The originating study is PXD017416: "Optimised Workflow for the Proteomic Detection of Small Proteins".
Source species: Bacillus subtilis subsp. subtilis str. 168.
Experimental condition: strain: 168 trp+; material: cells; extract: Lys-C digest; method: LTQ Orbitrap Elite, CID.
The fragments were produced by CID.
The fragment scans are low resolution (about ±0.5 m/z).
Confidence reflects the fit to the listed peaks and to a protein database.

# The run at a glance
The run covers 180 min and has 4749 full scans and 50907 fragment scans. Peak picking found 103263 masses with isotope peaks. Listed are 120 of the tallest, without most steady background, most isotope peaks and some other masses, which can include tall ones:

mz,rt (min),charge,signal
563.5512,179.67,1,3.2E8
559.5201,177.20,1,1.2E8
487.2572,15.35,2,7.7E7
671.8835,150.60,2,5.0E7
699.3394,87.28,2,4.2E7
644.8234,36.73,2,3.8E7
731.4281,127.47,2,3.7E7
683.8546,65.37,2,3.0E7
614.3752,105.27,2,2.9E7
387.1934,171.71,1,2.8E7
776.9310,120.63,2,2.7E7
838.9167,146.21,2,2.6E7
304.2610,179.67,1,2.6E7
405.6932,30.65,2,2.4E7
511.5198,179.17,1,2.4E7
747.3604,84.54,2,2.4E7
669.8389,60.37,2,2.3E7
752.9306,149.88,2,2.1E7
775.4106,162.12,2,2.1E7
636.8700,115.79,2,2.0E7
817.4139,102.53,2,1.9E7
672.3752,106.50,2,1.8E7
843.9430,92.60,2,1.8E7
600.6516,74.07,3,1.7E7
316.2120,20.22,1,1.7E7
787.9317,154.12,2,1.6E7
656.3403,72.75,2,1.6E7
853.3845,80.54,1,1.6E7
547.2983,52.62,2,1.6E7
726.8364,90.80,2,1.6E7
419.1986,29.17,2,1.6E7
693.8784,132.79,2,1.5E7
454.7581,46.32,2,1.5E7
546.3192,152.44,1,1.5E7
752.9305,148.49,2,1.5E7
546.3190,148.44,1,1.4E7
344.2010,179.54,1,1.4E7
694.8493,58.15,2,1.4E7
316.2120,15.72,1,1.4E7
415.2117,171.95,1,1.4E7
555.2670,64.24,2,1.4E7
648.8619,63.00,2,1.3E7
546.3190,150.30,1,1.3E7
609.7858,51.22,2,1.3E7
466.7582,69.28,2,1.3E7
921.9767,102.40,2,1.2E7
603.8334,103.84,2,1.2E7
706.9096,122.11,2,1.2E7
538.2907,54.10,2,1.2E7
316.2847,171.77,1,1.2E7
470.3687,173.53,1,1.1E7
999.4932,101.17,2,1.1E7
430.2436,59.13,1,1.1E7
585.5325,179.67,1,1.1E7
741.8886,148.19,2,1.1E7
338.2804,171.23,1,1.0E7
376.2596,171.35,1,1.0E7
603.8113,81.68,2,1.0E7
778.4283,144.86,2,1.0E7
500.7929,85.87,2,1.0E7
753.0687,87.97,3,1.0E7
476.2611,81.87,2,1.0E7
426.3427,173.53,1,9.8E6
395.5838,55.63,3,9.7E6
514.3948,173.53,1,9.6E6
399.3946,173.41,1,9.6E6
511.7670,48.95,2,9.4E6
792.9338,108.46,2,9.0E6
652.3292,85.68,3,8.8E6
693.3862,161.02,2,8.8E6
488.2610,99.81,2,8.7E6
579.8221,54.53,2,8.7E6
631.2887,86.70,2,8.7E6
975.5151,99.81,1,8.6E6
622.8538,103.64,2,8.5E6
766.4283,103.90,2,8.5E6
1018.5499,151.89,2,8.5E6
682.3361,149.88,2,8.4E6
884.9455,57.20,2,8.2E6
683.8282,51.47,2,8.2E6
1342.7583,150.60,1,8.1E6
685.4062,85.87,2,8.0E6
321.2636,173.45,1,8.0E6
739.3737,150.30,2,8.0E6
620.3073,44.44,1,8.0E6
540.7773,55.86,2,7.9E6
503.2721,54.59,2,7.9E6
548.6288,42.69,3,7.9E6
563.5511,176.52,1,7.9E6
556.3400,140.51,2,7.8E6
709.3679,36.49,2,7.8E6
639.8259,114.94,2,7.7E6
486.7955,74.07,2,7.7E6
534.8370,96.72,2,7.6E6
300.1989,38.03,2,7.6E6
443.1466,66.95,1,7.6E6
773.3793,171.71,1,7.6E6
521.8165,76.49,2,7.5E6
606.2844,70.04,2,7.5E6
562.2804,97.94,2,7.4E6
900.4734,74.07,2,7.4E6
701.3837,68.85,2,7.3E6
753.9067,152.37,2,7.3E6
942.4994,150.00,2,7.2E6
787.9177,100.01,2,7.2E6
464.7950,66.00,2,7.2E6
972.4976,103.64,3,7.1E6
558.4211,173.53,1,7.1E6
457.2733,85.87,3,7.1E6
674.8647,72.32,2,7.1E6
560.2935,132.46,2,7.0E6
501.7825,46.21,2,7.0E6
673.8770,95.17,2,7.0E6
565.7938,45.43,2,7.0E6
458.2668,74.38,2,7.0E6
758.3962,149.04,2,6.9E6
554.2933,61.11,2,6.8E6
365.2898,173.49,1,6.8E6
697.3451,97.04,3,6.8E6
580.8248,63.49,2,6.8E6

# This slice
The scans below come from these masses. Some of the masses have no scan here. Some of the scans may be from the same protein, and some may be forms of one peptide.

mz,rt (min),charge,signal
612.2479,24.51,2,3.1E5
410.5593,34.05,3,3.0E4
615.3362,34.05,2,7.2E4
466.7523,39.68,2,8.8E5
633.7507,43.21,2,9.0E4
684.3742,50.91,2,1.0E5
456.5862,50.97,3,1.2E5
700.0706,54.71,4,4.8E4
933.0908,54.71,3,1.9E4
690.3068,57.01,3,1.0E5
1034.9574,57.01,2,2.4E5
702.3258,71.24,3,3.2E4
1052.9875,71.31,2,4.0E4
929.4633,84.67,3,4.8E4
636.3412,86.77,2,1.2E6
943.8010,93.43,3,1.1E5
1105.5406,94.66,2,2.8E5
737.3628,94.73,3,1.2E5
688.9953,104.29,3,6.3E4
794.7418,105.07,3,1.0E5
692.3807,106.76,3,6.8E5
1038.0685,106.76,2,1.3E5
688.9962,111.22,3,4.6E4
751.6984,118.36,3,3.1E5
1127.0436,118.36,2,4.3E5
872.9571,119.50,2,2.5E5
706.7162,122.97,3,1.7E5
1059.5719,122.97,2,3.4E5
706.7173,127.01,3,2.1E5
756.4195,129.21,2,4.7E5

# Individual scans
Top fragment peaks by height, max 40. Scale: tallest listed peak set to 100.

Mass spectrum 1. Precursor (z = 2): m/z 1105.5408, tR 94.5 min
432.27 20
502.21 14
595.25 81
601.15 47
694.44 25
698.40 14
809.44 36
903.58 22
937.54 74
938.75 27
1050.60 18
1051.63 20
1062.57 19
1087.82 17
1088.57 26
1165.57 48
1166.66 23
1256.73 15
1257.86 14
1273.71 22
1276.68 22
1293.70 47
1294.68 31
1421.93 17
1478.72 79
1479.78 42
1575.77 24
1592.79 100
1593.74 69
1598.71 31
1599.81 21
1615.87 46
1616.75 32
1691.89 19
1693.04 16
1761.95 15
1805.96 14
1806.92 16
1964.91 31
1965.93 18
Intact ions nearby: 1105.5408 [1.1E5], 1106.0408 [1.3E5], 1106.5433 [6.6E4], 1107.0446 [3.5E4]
Ions assigned: 1592.79 -> y14; 595.25 -> y5; 1478.72 -> y13; 937.54 -> y8; 1593.74 -> y14 13C; 1165.57 -> y10; 1293.70 -> y11; 1615.87 -> b15; 1479.78 -> y13 13C; 809.44 -> y7; 1616.75 -> b15 13C; 1964.91 -> b18; 1294.68 -> y11 13C; 694.44 -> y6; 1575.77 -> y14-NH3; 1166.66 -> y10 13C; 903.58 -> y16 2+; 1276.68 -> y11-NH3; 1273.71 -> b12; 432.27 -> y4; 1691.89 -> y15; 1050.60 -> y9; 1965.93 -> b18 13C; 1806.92 -> y16 13C; 1693.04 -> y15 13C; 1256.73 -> b12-NH3; 1761.95 -> b16-NH3; 1257.86 -> b12-NH3 13C; 1805.96 -> y16; 502.21 -> b5-NH3
Candidates: {"GYLANVNGQQDIQDVYADVK": "99%"}

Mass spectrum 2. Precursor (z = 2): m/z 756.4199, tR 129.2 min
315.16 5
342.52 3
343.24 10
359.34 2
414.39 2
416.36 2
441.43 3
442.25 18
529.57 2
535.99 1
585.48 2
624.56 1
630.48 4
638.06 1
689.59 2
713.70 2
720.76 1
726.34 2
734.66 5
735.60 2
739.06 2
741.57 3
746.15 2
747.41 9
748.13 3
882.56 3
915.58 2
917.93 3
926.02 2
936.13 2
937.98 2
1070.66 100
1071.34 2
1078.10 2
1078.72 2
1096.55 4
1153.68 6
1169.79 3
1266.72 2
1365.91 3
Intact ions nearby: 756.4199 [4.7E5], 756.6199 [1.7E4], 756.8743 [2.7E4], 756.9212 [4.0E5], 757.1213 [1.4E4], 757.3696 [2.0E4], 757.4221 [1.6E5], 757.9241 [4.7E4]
Ions assigned: 1070.66 -> y10; 442.25 -> b4; 343.24 -> b3; 747.41 -> precursor-H2O 2+; 1153.68 -> b11; 315.16 -> a3; 1096.55 -> b10; 630.48 -> y6; 1169.79 -> y11; 882.56 -> b8; 1365.91 -> b13; 1078.72 -> b10-H2O; 1266.72 -> b12; 416.36 -> y4; 585.48 -> y11 2+; 359.34 -> y3
Candidates: {"(carb)-GELVPDEVTIGIVK": "85%"}

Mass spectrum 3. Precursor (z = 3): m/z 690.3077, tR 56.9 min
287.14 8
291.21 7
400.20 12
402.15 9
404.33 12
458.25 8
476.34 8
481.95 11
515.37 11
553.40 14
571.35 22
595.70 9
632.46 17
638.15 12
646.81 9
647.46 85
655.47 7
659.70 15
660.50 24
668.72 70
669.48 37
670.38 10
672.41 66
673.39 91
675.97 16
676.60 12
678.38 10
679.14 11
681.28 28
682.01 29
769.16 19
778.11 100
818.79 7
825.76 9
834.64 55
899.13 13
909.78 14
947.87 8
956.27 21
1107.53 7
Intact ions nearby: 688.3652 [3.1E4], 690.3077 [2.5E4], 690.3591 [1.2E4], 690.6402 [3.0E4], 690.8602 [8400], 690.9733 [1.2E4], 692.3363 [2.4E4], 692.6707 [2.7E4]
Ions assigned: 778.11 -> y13 2+; 834.64 -> y14 2+; 956.27 -> y17 2+; 632.46 -> y11 2+ or b11 2+; 899.13 -> y15 2+; 515.37 -> b5; 481.95 -> b8 2+; 678.38 -> b6; 402.15 -> b4; 818.79 -> b14 2+; 1107.53 -> y10
Candidates: {"(carb)-DGGELYQRADDNEETVSK": "40%"}

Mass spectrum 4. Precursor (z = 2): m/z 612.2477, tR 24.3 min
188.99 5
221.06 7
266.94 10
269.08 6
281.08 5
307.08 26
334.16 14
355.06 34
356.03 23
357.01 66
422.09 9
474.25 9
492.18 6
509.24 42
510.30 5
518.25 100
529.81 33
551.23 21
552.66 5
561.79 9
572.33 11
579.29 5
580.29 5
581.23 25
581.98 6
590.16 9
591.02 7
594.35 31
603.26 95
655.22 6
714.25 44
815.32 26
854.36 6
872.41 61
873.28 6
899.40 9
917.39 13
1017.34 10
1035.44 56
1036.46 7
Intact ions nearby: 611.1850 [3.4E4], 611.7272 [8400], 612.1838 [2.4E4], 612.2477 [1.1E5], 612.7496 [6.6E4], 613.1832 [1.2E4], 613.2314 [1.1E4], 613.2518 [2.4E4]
Ions assigned: 518.25 -> y8 2+; 603.26 -> precursor-H2O 2+; 872.41 -> y7; 1035.44 -> y8; 714.25 -> y5; 509.24 -> y8-H2O 2+; 307.08 -> y2; 815.32 -> y6; 551.23 -> y4; 334.16 -> b3-H2O; 917.39 -> b8; 1017.34 -> y8-H2O; 561.79 -> y9 2+; 899.40 -> b8-H2O; 422.09 -> y3; 1036.46 -> y8 13C; 854.36 -> y7-H2O; 873.28 -> y7 13C; 492.18 -> b5-H2O; 655.22 -> b6-H2O; 188.99 -> b2
Candidates: {"TSYGTYEDC(cam)K": "99%"}

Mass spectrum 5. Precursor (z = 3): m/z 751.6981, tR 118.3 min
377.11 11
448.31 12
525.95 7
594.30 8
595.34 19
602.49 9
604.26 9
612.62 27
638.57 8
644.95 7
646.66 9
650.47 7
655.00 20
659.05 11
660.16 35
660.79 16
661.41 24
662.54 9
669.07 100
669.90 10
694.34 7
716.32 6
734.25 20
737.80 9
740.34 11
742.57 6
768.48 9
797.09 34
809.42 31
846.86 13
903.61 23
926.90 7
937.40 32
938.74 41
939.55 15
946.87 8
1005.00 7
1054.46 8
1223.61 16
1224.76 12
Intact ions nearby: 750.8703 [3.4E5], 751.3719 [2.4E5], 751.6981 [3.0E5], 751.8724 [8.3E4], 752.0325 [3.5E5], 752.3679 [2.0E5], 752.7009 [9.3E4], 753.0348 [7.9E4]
Against scan 1, the neutral mass is about 43.01 Da heavier. Shared peaks include that scan's y5, y6, y7, y8 and y16 2+.
Ions assigned: 938.74 -> y17 2+; 797.09 -> y14 2+; 937.40 -> y8; 809.42 -> y7; 903.61 -> y16 2+; 595.34 -> y5; 846.86 -> y15 2+; 448.31 -> b4; 377.11 -> b3; 659.05 -> b12 2+; 740.34 -> y13 2+; 602.49 -> b11 2+; 1054.46 -> b19 2+; 638.57 -> y11-H2O 2+; 946.87 -> b17 2+; 694.34 -> y6; 525.95 -> y9 2+
Candidates: {"(carb)-GYLANVNGQQDIQDVYADVK": "80%"}

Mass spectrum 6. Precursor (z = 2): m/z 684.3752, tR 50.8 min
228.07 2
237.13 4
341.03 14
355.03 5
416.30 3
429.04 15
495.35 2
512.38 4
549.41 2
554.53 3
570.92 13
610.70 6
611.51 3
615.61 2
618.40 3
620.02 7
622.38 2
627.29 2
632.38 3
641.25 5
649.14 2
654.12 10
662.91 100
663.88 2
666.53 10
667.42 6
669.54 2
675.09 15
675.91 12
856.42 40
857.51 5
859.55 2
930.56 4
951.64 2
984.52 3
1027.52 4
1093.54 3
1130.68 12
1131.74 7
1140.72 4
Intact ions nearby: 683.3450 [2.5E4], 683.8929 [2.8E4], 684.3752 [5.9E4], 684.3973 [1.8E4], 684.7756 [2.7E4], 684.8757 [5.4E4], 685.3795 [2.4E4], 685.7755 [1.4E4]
Ions assigned: 856.42 -> y7; 429.04 -> y7 2+; 675.09 -> precursor-H2O 2+; 341.03 -> b3; 570.92 -> y9 2+; 857.51 -> y7 13C; 1027.52 -> y8; 512.38 -> b4; 1140.72 -> y9; 1093.54 -> b9; 618.40 -> y10-H2O 2+; 495.35 -> b4-NH3; 228.07 -> b2
Candidates: {"NILK(carb)PHFAEQK": "90%"}

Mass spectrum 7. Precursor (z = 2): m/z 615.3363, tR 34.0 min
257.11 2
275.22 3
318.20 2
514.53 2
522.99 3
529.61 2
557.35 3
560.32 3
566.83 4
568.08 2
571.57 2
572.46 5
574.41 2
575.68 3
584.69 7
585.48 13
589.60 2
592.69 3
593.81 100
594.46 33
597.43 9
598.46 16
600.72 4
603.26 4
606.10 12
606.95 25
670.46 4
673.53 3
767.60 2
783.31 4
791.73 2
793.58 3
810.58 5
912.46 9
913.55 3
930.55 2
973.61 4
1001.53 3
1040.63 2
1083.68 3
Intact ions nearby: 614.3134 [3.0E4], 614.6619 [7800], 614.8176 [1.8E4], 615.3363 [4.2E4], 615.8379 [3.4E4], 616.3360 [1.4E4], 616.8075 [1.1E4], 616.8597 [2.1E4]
Ions assigned: 606.10 -> precursor-H2O 2+; 912.46 -> b8; 810.58 -> y6; 783.31 -> b7; 973.61 -> y7; 670.46 -> b6; 673.53 -> y5; 560.32 -> y4; 522.99 -> y8 2+; 1083.68 -> b9; 913.55 -> b8 13C; 557.35 -> b5; 793.58 -> y6-NH3; 257.11 -> b3; 318.20 -> y2
Candidates: {"NAAYHIIEK(carb)K": "85%", "NAAYHIIEKK(carb)": "5%"}
These differ only in where the modification sits.

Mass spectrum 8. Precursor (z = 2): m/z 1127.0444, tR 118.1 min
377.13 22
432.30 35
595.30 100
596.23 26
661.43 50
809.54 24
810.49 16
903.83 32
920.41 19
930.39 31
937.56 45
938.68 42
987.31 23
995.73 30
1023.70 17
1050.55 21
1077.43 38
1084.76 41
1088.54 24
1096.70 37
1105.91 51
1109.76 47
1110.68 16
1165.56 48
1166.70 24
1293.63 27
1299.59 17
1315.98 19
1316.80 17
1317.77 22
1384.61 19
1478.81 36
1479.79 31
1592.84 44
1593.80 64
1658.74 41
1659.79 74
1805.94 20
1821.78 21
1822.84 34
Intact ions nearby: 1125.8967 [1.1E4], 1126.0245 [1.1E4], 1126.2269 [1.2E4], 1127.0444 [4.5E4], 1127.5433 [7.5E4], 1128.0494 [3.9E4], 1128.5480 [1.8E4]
Compared with scan 1, the neutral mass is about 43.01 Da heavier. Recurring here: that scan's y8, y9, y10, y11, y13, y14, y16 and y16 2+. Moved by the same mass: that scan's b15 to 1658.74.
Ions assigned: 595.30 -> y5; 661.43 -> b6; 1165.56 -> y10; 937.56 -> y8; 1592.84 -> y14; 1658.74 -> b15; 1077.43 -> y19 2+; 1478.81 -> y13; 432.30 -> y4; 903.83 -> y16 2+; 1479.79 -> y13 13C; 995.73 -> y18 2+; 1293.63 -> y11; 596.23 -> y5 13C; 1166.70 -> y10 13C; 809.54 -> y7; 1088.54 -> b10; 377.13 -> b3; 1050.55 -> y9; 1821.78 -> b16; 1805.94 -> y16; 920.41 -> y8-NH3; 1299.59 -> b12-NH3; 810.49 -> y7 13C
Candidates: {"(carb)-GYLANVNGQQDIQDVYADVK": "85%"}

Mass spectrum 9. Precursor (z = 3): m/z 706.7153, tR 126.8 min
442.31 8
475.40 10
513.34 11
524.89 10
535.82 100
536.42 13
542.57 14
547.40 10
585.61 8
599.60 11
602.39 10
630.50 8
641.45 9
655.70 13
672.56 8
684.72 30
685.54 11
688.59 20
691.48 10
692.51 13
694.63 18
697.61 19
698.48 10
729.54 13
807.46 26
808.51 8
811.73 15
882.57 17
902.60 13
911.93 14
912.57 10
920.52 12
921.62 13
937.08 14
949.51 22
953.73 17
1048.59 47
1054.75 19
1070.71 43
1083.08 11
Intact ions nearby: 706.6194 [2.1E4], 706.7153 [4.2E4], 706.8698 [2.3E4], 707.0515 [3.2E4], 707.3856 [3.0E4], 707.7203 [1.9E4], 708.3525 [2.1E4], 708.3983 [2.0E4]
Ions assigned: 535.82 -> y10 2+; 1048.59 -> b9; 1070.71 -> y10; 949.51 -> b8; 937.08 -> b17 2+; 729.54 -> y7; 524.89 -> b9 2+; 475.40 -> b8 2+; 630.50 -> y6; 585.61 -> y11 2+
Candidates: {"(carb)-SYIDKGELVPDEVTIGIVK": "30%", "SYIDK(carb)GELVPDEVTIGIVK": "5%"}
These differ only in where the modification sits.

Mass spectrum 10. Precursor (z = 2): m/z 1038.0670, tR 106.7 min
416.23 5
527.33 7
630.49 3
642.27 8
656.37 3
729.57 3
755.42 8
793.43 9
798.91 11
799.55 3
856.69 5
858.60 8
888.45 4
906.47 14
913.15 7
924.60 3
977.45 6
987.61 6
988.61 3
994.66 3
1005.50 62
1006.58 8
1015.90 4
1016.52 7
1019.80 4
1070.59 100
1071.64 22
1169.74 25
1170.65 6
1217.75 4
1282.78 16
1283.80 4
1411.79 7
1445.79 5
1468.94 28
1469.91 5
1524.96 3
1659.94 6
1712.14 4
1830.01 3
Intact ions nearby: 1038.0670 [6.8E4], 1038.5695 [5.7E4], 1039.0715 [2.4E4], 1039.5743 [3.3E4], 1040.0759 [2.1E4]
Compared with scan 2, the neutral mass is about 563.29 Da heavier. The peaks in common include scan 2's y4, y6, y10 and y11. Shifted by that mass: scan 2's b3 to 906.47 (b8 here), b4 to 1005.50 (b9 here), b8 to 1445.79 (b13 here), b10 to 1659.94 (b15 here), b12 to 1830.01 (b17 here).
Ions assigned: 1070.59 -> y10; 1005.50 -> b9; 1468.94 -> y14; 1169.74 -> y11; 1071.64 -> y10 13C; 1282.78 -> y12; 906.47 -> b8; 798.91 -> y15 2+; 793.43 -> b7; 642.27 -> y12 2+; 858.60 -> y8; 1006.58 -> b9 13C; 913.15 -> y17 2+; 1411.79 -> y13; 987.61 -> b9-H2O; 1170.65 -> y11 13C; 1659.94 -> b15; 1445.79 -> b13; 856.69 -> y16 2+; 1469.91 -> y14 13C; 416.23 -> y4; 1217.75 -> b11; 1283.80 -> y12 13C; 888.45 -> b8-H2O; 994.66 -> y18 2+; 630.49 -> y6; 729.57 -> y7; 1830.01 -> b17
Candidates: {"SYIDKGELVPDEVTIGIVK": "99%"}

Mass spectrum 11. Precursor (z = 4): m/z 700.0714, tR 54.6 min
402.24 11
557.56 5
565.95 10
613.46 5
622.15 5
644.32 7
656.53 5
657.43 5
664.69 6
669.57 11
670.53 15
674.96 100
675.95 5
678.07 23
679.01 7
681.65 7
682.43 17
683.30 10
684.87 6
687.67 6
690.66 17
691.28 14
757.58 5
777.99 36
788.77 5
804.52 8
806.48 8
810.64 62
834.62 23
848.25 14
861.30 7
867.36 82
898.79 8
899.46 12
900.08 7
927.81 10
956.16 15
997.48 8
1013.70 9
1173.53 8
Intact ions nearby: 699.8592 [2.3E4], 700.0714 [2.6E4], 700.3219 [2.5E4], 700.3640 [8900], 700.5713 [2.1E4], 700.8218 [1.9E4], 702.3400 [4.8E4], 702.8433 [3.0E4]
Ions assigned: 867.36 -> y23 3+; 810.64 -> y21 3+; 777.99 -> y13 2+; 834.62 -> y14 2+; 956.16 -> y17 2+; 848.25 -> y22 3+; 565.95 -> b11 2+; 927.81 -> y16 2+; 1013.70 -> y18 2+; 1173.53 -> b21-H2O 2+; 898.79 -> y15 2+; 806.48 -> y7; 644.32 -> b6; 622.15 -> b12 2+; 613.46 -> b12-H2O 2+
Candidates: {"TPGIC(cam)DKDGGELYQRADDNEETVSK": "99%"}

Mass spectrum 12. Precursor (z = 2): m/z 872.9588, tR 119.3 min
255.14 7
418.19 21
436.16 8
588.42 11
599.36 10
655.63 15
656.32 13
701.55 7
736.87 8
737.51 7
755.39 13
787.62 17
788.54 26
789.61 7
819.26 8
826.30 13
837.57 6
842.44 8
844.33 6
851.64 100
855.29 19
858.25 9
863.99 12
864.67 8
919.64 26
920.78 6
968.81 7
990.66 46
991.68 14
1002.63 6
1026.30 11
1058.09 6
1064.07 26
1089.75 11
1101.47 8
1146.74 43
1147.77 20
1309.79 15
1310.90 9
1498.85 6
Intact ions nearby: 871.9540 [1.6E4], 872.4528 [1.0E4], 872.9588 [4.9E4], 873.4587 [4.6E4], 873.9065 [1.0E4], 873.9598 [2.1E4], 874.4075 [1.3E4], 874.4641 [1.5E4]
Ions assigned: 990.66 -> y9; 1146.74 -> y11; 919.64 -> y8; 788.54 -> y7; 418.19 -> b4-H2O; 1147.77 -> y11 13C; 787.62 -> y14 2+; 655.63 -> y12 2+; 1309.79 -> y12; 991.68 -> y9 13C; 656.32 -> b6; 826.30 -> b8; 755.39 -> b7; 863.99 -> precursor-H2O 2+; 1089.75 -> y10; 588.42 -> y5; 599.36 -> b5; 1310.90 -> y12 13C; 436.16 -> b4; 736.87 -> y13 2+; 701.55 -> y6; 789.61 -> y7 13C; 255.14 -> b3-H2O; 920.78 -> y8 13C
Candidates: {"(carb)-GATYYGVAMSLARITK": "80%"}

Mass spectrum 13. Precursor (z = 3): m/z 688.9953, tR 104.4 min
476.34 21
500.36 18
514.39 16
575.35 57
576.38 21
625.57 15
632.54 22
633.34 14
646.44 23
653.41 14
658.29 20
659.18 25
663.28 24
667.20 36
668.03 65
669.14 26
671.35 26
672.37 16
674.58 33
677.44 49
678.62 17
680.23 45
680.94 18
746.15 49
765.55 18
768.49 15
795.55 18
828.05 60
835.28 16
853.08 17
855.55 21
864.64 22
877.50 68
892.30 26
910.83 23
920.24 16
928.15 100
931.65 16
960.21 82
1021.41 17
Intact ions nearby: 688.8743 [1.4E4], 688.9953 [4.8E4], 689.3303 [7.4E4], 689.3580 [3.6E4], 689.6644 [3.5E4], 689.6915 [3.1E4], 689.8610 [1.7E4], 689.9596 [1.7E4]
Ions assigned: 960.21 -> b16 2+; 575.35 -> y5; 746.15 -> b12 2+; 671.35 -> y6-NH3; 892.30 -> b7; 910.83 -> b15 2+; 476.34 -> y4; 576.38 -> y5 13C; 795.55 -> b13 2+; 1021.41 -> b8; 931.65 -> y8; 625.57 -> b10 2+
Candidates: {"(carb)-NDAYKQEELDQIVDDVK": "65%", "NDAYK(carb)QEELDQIVDDVK": "15%"}
These differ only in where the modification sits.

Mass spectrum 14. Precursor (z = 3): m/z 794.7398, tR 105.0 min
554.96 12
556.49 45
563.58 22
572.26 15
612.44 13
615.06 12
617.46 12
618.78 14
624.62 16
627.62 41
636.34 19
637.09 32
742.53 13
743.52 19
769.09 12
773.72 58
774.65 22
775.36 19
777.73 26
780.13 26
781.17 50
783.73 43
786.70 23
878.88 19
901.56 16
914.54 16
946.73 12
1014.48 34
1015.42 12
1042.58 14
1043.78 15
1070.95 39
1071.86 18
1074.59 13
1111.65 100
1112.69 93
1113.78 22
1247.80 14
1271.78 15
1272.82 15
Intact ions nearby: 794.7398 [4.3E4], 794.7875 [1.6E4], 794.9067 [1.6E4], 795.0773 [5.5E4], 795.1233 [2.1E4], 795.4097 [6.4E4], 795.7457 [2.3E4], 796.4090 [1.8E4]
Ions assigned: 1111.65 -> y9; 556.49 -> y9 2+; 627.62 -> b10-H2O 2+; 1014.48 -> y8; 563.58 -> b9-H2O 2+; 743.52 -> b6; 636.34 -> b10 2+; 901.56 -> y7; 914.54 -> b7; 572.26 -> b9 2+; 1271.78 -> b10; 1272.82 -> b10 13C; 1042.58 -> b8; 612.44 -> b5; 1015.42 -> y8 13C
Candidates: {"RLEVNMK(carb)QTQPLLDFYSEK": "45%", "(carb)-RLEVNMKQTQPLLDFYSEK": "40%"}
These differ only in where the modification sits.

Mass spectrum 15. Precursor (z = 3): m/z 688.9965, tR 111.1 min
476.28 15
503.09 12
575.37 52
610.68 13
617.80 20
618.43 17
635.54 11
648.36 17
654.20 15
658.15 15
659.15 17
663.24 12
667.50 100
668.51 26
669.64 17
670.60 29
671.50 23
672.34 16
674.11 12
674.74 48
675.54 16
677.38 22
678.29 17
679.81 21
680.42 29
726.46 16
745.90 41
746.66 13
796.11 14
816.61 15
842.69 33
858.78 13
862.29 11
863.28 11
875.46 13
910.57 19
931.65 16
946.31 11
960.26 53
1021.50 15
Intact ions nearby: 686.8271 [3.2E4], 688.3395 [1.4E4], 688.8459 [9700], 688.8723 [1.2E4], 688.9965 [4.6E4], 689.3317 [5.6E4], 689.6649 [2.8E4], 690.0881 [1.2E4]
Ions assigned: 960.26 -> b16 2+; 575.37 -> y5; 745.90 -> b12 2+; 910.57 -> b15 2+; 618.43 -> b5-NH3; 931.65 -> y8; 816.61 -> y7; 476.28 -> y4; 1021.50 -> b8; 875.46 -> b7-NH3; 635.54 -> b5
Candidates: {"(carb)-NDAYKQEELDQIVDDVK": "55%", "NDAYK(carb)QEELDQIVDDVK": "35%"}
These differ only in where the modification sits.

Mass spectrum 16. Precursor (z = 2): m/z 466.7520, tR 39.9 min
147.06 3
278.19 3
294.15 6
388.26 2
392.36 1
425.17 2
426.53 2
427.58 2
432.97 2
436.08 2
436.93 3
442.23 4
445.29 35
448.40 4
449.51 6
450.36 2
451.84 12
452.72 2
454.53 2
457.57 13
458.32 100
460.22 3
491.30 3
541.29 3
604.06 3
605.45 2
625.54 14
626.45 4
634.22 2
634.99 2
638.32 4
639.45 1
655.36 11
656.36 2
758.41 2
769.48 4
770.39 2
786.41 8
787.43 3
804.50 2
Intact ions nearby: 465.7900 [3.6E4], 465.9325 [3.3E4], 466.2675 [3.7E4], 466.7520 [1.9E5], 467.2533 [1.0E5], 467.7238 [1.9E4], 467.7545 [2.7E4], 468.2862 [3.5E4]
Ions assigned: 457.57 -> precursor-H2O 2+; 655.36 -> b5; 786.41 -> b6; 442.23 -> b3; 769.48 -> b6-NH3; 638.32 -> b5-NH3; 787.43 -> b6 13C; 491.30 -> y4; 541.29 -> b4; 278.19 -> y2; 147.06 -> y1; 656.36 -> b5 13C; 758.41 -> a6; 425.17 -> b3-NH3; 770.39 -> b6-NH3 13C; 639.45 -> b5-NH3 13C
Candidates: {"(carb)-RLEVNMK": "75%"}

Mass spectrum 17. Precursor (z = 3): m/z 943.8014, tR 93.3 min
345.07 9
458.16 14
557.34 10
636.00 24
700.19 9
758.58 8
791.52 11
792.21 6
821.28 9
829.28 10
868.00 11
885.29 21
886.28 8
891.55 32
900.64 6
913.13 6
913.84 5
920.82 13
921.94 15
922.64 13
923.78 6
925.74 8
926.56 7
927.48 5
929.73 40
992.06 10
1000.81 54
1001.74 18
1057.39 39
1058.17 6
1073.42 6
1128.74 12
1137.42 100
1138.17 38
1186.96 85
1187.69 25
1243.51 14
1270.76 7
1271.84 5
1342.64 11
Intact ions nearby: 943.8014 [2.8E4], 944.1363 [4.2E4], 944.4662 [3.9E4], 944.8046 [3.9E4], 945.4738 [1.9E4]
Ions assigned: 1137.42 -> y20 2+; 1186.96 -> y21 2+; 1000.81 -> y18 2+; 1057.39 -> y19 2+; 891.55 -> y24 3+; 636.00 -> y11 2+; 885.29 -> y16 2+ or y24-H2O 3+; 921.94 -> b17 2+; 458.16 -> b4; 1243.51 -> y22 2+; 920.82 -> y17 2+; 1342.64 -> b24 2+; 791.52 -> y21 3+; 557.34 -> b5; 829.28 -> y22 3+ or b15 2+; 345.07 -> b3; 821.28 -> y14 2+; 700.19 -> y12 2+; 758.58 -> y20 3+; 1270.76 -> y11; 913.13 -> b17-H2O 2+; 1271.84 -> y11 13C
Candidates: {"(carb)-DADIVC(cam)IC(cam)AGANQKPGETRLELVEK": "80%"}

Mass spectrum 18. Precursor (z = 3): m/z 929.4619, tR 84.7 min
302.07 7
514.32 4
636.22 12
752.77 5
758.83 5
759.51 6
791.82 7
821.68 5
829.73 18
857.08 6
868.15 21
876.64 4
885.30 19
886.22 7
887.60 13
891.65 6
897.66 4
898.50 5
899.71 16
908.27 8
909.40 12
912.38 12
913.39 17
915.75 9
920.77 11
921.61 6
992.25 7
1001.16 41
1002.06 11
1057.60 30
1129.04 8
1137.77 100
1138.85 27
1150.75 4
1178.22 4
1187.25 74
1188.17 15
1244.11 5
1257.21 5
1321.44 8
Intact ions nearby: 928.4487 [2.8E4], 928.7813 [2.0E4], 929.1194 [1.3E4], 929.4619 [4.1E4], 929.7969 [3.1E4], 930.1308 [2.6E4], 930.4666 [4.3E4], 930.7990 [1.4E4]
Ions assigned: 885.30 -> y16 2+ or y24-H2O 3+; 636.22 -> y11 2+; 920.77 -> y17 2+; 302.07 -> b3; 514.32 -> b5
Candidates: {"DADIVC(cam)IC(cam)AGANQKPGETRLELVEK": "90%"}

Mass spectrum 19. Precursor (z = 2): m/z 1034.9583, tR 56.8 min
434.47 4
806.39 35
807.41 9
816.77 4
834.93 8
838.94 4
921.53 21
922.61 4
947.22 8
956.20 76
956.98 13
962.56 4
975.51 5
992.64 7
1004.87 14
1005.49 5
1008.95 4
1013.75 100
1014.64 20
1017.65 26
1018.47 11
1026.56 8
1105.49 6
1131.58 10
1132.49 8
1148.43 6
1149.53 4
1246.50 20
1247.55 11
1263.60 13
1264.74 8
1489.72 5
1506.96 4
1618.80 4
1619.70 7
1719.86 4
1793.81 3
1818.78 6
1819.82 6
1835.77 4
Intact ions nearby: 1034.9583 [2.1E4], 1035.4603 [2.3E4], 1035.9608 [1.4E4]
Ions assigned: 956.20 -> y17 2+; 806.39 -> y7 or b7; 921.53 -> y8; 1246.50 -> b11-NH3; 1263.60 -> y11 or b11; 1247.55 -> b11-NH3 13C; 1131.58 -> b10-NH3; 947.22 -> y17-H2O 2+; 1132.49 -> b10-NH3 13C; 1819.82 -> b16-NH3 13C; 1148.43 -> b10; 1818.78 -> b16-NH3; 1005.49 -> a9; 1489.72 -> b13-NH3; 1835.77 -> b16; 434.47 -> y4; 922.61 -> y8 13C; 962.56 -> b8; 1149.53 -> b10 13C; 1618.80 -> b14-NH3
Candidates: {"(carb)-DGGELYQRADDNEETVSK": "35%"}

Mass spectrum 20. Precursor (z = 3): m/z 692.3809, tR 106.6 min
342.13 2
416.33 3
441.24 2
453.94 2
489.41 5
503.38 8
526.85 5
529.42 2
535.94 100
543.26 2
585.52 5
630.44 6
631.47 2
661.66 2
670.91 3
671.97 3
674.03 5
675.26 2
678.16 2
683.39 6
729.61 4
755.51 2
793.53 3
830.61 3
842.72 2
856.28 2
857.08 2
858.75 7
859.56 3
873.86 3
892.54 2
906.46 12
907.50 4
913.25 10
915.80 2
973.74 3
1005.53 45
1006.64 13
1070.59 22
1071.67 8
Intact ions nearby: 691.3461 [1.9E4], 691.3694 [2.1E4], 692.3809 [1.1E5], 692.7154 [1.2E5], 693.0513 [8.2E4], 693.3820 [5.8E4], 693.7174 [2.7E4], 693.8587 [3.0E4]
Same neutral mass as scan 10, at another charge and at about the same time. Recurring here: scan 10's b7, b8, b9, y4, y6, y7, y10 and y17 2+.
Ions assigned: 535.94 -> y10 2+; 1005.53 -> b9; 1070.59 -> y10; 1006.64 -> b9 13C; 906.46 -> b8; 913.25 -> y17 2+; 1071.67 -> y10 13C; 503.38 -> b9 2+; 630.44 -> y6; 674.03 -> b12 2+; 526.85 -> y10-H2O 2+; 585.52 -> y11 2+; 729.61 -> y7; 907.50 -> b8 13C; 793.53 -> b7; 973.74 -> y9; 830.61 -> b15 2+; 416.33 -> y4; 915.80 -> b17 2+; 453.94 -> b8 2+; 631.47 -> y6 13C
Candidates: {"SYIDKGELVPDEVTIGIVK": "99%"}

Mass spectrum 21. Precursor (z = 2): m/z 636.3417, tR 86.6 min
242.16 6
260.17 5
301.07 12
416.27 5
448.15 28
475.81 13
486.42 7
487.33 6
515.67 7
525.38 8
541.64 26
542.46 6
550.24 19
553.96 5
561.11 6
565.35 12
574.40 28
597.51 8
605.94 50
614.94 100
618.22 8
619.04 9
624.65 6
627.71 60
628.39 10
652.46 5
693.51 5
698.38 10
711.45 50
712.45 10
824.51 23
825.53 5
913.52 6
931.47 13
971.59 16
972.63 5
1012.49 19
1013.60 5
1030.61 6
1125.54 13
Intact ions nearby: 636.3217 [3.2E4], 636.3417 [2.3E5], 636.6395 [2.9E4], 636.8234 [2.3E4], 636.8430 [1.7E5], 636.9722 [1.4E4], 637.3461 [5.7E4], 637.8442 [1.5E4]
Ions assigned: 627.71 -> precursor-H2O 2+; 711.45 -> y7; 574.40 -> y6; 448.15 -> b3; 824.51 -> y8; 1012.49 -> b9; 550.24 -> y10 2+; 971.59 -> y9; 1125.54 -> b10; 301.07 -> b2; 698.38 -> b5; 712.45 -> y7 13C; 486.42 -> y9 2+; 913.52 -> b8; 242.16 -> y2-H2O; 825.53 -> y8 13C; 1013.60 -> b9 13C; 260.17 -> y2; 693.51 -> y7-H2O; 972.63 -> y9 13C; 416.27 -> y4
Candidates: {"(carb)-EQFLHSAGVLK": "90%"}

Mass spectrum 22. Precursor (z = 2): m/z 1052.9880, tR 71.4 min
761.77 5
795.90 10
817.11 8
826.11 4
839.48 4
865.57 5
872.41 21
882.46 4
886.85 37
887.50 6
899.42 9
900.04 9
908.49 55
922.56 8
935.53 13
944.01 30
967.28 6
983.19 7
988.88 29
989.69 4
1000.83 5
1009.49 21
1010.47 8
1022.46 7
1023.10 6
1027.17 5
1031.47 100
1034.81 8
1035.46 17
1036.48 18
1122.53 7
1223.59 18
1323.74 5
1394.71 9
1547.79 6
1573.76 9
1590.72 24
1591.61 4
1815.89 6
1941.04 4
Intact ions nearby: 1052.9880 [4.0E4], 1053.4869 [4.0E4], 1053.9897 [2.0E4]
Ions assigned: 908.49 -> y15 2+; 944.01 -> y16 2+; 1590.72 -> y13; 872.41 -> y7; 1223.59 -> y10; 1035.46 -> y8; 795.90 -> y13 2+; 1573.76 -> y13-NH3; 1394.71 -> y11; 899.42 -> y15-H2O 2+; 1122.53 -> y9; 1815.89 -> y15; 865.57 -> b8-NH3; 1941.04 -> b17-H2O; 1591.61 -> y13 13C; 882.46 -> b8
Candidates: {"AFAPQPVK(carb)TSYGTYEDC(cam)K": "90%"}

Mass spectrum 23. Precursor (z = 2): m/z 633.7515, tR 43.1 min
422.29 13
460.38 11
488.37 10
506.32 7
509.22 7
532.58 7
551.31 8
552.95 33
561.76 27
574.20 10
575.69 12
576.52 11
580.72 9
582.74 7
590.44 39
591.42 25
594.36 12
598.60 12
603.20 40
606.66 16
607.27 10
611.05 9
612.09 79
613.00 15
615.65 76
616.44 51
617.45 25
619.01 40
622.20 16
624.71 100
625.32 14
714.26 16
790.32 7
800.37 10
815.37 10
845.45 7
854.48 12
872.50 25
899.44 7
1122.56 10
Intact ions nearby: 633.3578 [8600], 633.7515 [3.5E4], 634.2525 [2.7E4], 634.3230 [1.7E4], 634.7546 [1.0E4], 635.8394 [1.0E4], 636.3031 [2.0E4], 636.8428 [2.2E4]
Against scan 4, the neutral mass is about 43.01 Da heavier. The peaks in common include scan 4's y3, y4, y5, y6, y7 and y9 2+.
Ions assigned: 624.71 -> precursor-H2O 2+; 561.76 -> y9 2+; 872.50 -> y7; 714.26 -> y5; 422.29 -> y3; 854.48 -> y7-H2O; 1122.56 -> y9; 815.37 -> y6; 551.31 -> y4; 509.22 -> y8-H2O 2+; 845.45 -> b7
Candidates: {"(carb)-TSYGTYEDC(cam)K": "85%"}

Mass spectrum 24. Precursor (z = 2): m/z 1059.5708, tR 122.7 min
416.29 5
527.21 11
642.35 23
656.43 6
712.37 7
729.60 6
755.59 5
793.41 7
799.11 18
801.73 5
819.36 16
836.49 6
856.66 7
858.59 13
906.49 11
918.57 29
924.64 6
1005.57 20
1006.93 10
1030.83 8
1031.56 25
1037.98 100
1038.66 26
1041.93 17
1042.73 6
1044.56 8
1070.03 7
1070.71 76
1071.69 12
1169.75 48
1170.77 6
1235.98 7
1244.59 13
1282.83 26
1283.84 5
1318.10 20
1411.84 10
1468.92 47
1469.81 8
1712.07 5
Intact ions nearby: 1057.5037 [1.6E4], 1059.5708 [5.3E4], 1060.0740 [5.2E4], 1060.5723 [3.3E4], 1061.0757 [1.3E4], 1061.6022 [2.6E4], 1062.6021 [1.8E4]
Relative to scan 20, the neutral mass is about 43.01 Da heavier. Recurring here: scan 20's y4, y7 and y10. Shifted by that mass: scan 20's b7 to 836.49.
Ions assigned: 1070.71 -> y10; 1169.75 -> y11; 1468.92 -> y14; 1282.83 -> y12; 1031.56 -> b9-NH3; 642.35 -> y12 2+; 799.11 -> y15 2+; 819.36 -> b7-NH3; 858.59 -> y8; 1071.69 -> y10 13C; 1411.84 -> y13; 1469.81 -> y14 13C; 856.66 -> y16 2+; 729.60 -> y7; 836.49 -> b7; 1170.77 -> y11 13C; 416.29 -> y4; 1712.07 -> y16; 1283.84 -> y12 13C
Candidates: {"(carb)-SYIDKGELVPDEVTIGIVK": "85%"}

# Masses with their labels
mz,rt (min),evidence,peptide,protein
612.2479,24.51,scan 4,TSYGTYEDC(cam)K,ldh
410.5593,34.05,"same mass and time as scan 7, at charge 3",NAAYHIIEK(carb)K (site uncertain),ldh
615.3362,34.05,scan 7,NAAYHIIEK(carb)K (site uncertain),ldh
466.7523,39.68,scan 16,(carb)-RLEVNMK (uncertain),"adk, if the peptide is right"
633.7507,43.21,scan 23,(carb)-TSYGTYEDC(cam)K,ldh
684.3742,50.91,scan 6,NILK(carb)PHFAEQK,ldh
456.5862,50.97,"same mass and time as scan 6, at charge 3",NILK(carb)PHFAEQK,ldh
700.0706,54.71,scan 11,TPGIC(cam)DKDGGELYQRADDNEETVSK,adk
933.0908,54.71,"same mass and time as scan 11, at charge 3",TPGIC(cam)DKDGGELYQRADDNEETVSK,adk
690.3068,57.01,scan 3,(carb)-DGGELYQRADDNEETVSK (only a guess),"adk, if the peptide is right"
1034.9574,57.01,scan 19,(carb)-DGGELYQRADDNEETVSK (only a guess),"adk, if the peptide is right"
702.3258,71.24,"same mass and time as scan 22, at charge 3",AFAPQPVK(carb)TSYGTYEDC(cam)K,ldh
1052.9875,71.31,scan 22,AFAPQPVK(carb)TSYGTYEDC(cam)K,ldh
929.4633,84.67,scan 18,DADIVC(cam)IC(cam)AGANQKPGETRLELVEK,ldh
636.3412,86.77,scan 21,(carb)-EQFLHSAGVLK,ldh
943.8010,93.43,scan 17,(carb)-DADIVC(cam)IC(cam)AGANQKPGETRLELVEK (uncertain),"ldh, if the peptide is right"
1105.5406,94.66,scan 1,GYLANVNGQQDIQDVYADVK,adk
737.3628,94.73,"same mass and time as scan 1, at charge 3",GYLANVNGQQDIQDVYADVK,adk
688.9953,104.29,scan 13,(carb)-NDAYKQEELDQIVDDVK (uncertain),"ldh, if the peptide is right"
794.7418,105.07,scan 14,RLEVNMK(carb)QTQPLLDFYSEK (site uncertain),adk
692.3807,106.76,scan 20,SYIDKGELVPDEVTIGIVK,adk
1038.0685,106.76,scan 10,SYIDKGELVPDEVTIGIVK,adk
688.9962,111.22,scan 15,(carb)-NDAYKQEELDQIVDDVK (site uncertain),ldh
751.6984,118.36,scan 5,(carb)-GYLANVNGQQDIQDVYADVK (uncertain),"adk, if the peptide is right"
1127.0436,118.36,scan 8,(carb)-GYLANVNGQQDIQDVYADVK,adk
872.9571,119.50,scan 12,(carb)-GATYYGVAMSLARITK (uncertain),"ldh, if the peptide is right"
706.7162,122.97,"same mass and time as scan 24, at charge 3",(carb)-SYIDKGELVPDEVTIGIVK,adk
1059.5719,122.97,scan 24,(carb)-SYIDKGELVPDEVTIGIVK,adk
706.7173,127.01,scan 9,(carb)-SYIDKGELVPDEVTIGIVK (only a guess),"adk, if the peptide is right"
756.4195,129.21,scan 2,(carb)-GELVPDEVTIGIVK,adk

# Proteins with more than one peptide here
- Scans 1, 2, 8, 10, 11, 14, 20 and 24: 5 peptides of Adenylate kinase (adk, P16304). These scans cover residues 51-69 and 146-209 of its 217 residues. Scans 3, 5, 9, 16 and 19 may belong here too.
- Scans 4, 6, 7, 15, 18, 21, 22 and 23: 7 peptides of L-lactate dehydrogenase (ldh, P13714). These scans cover residues 55-97, 203-229 and 297-318 of its 320 residues. Scans 12, 13 and 17 may belong here too.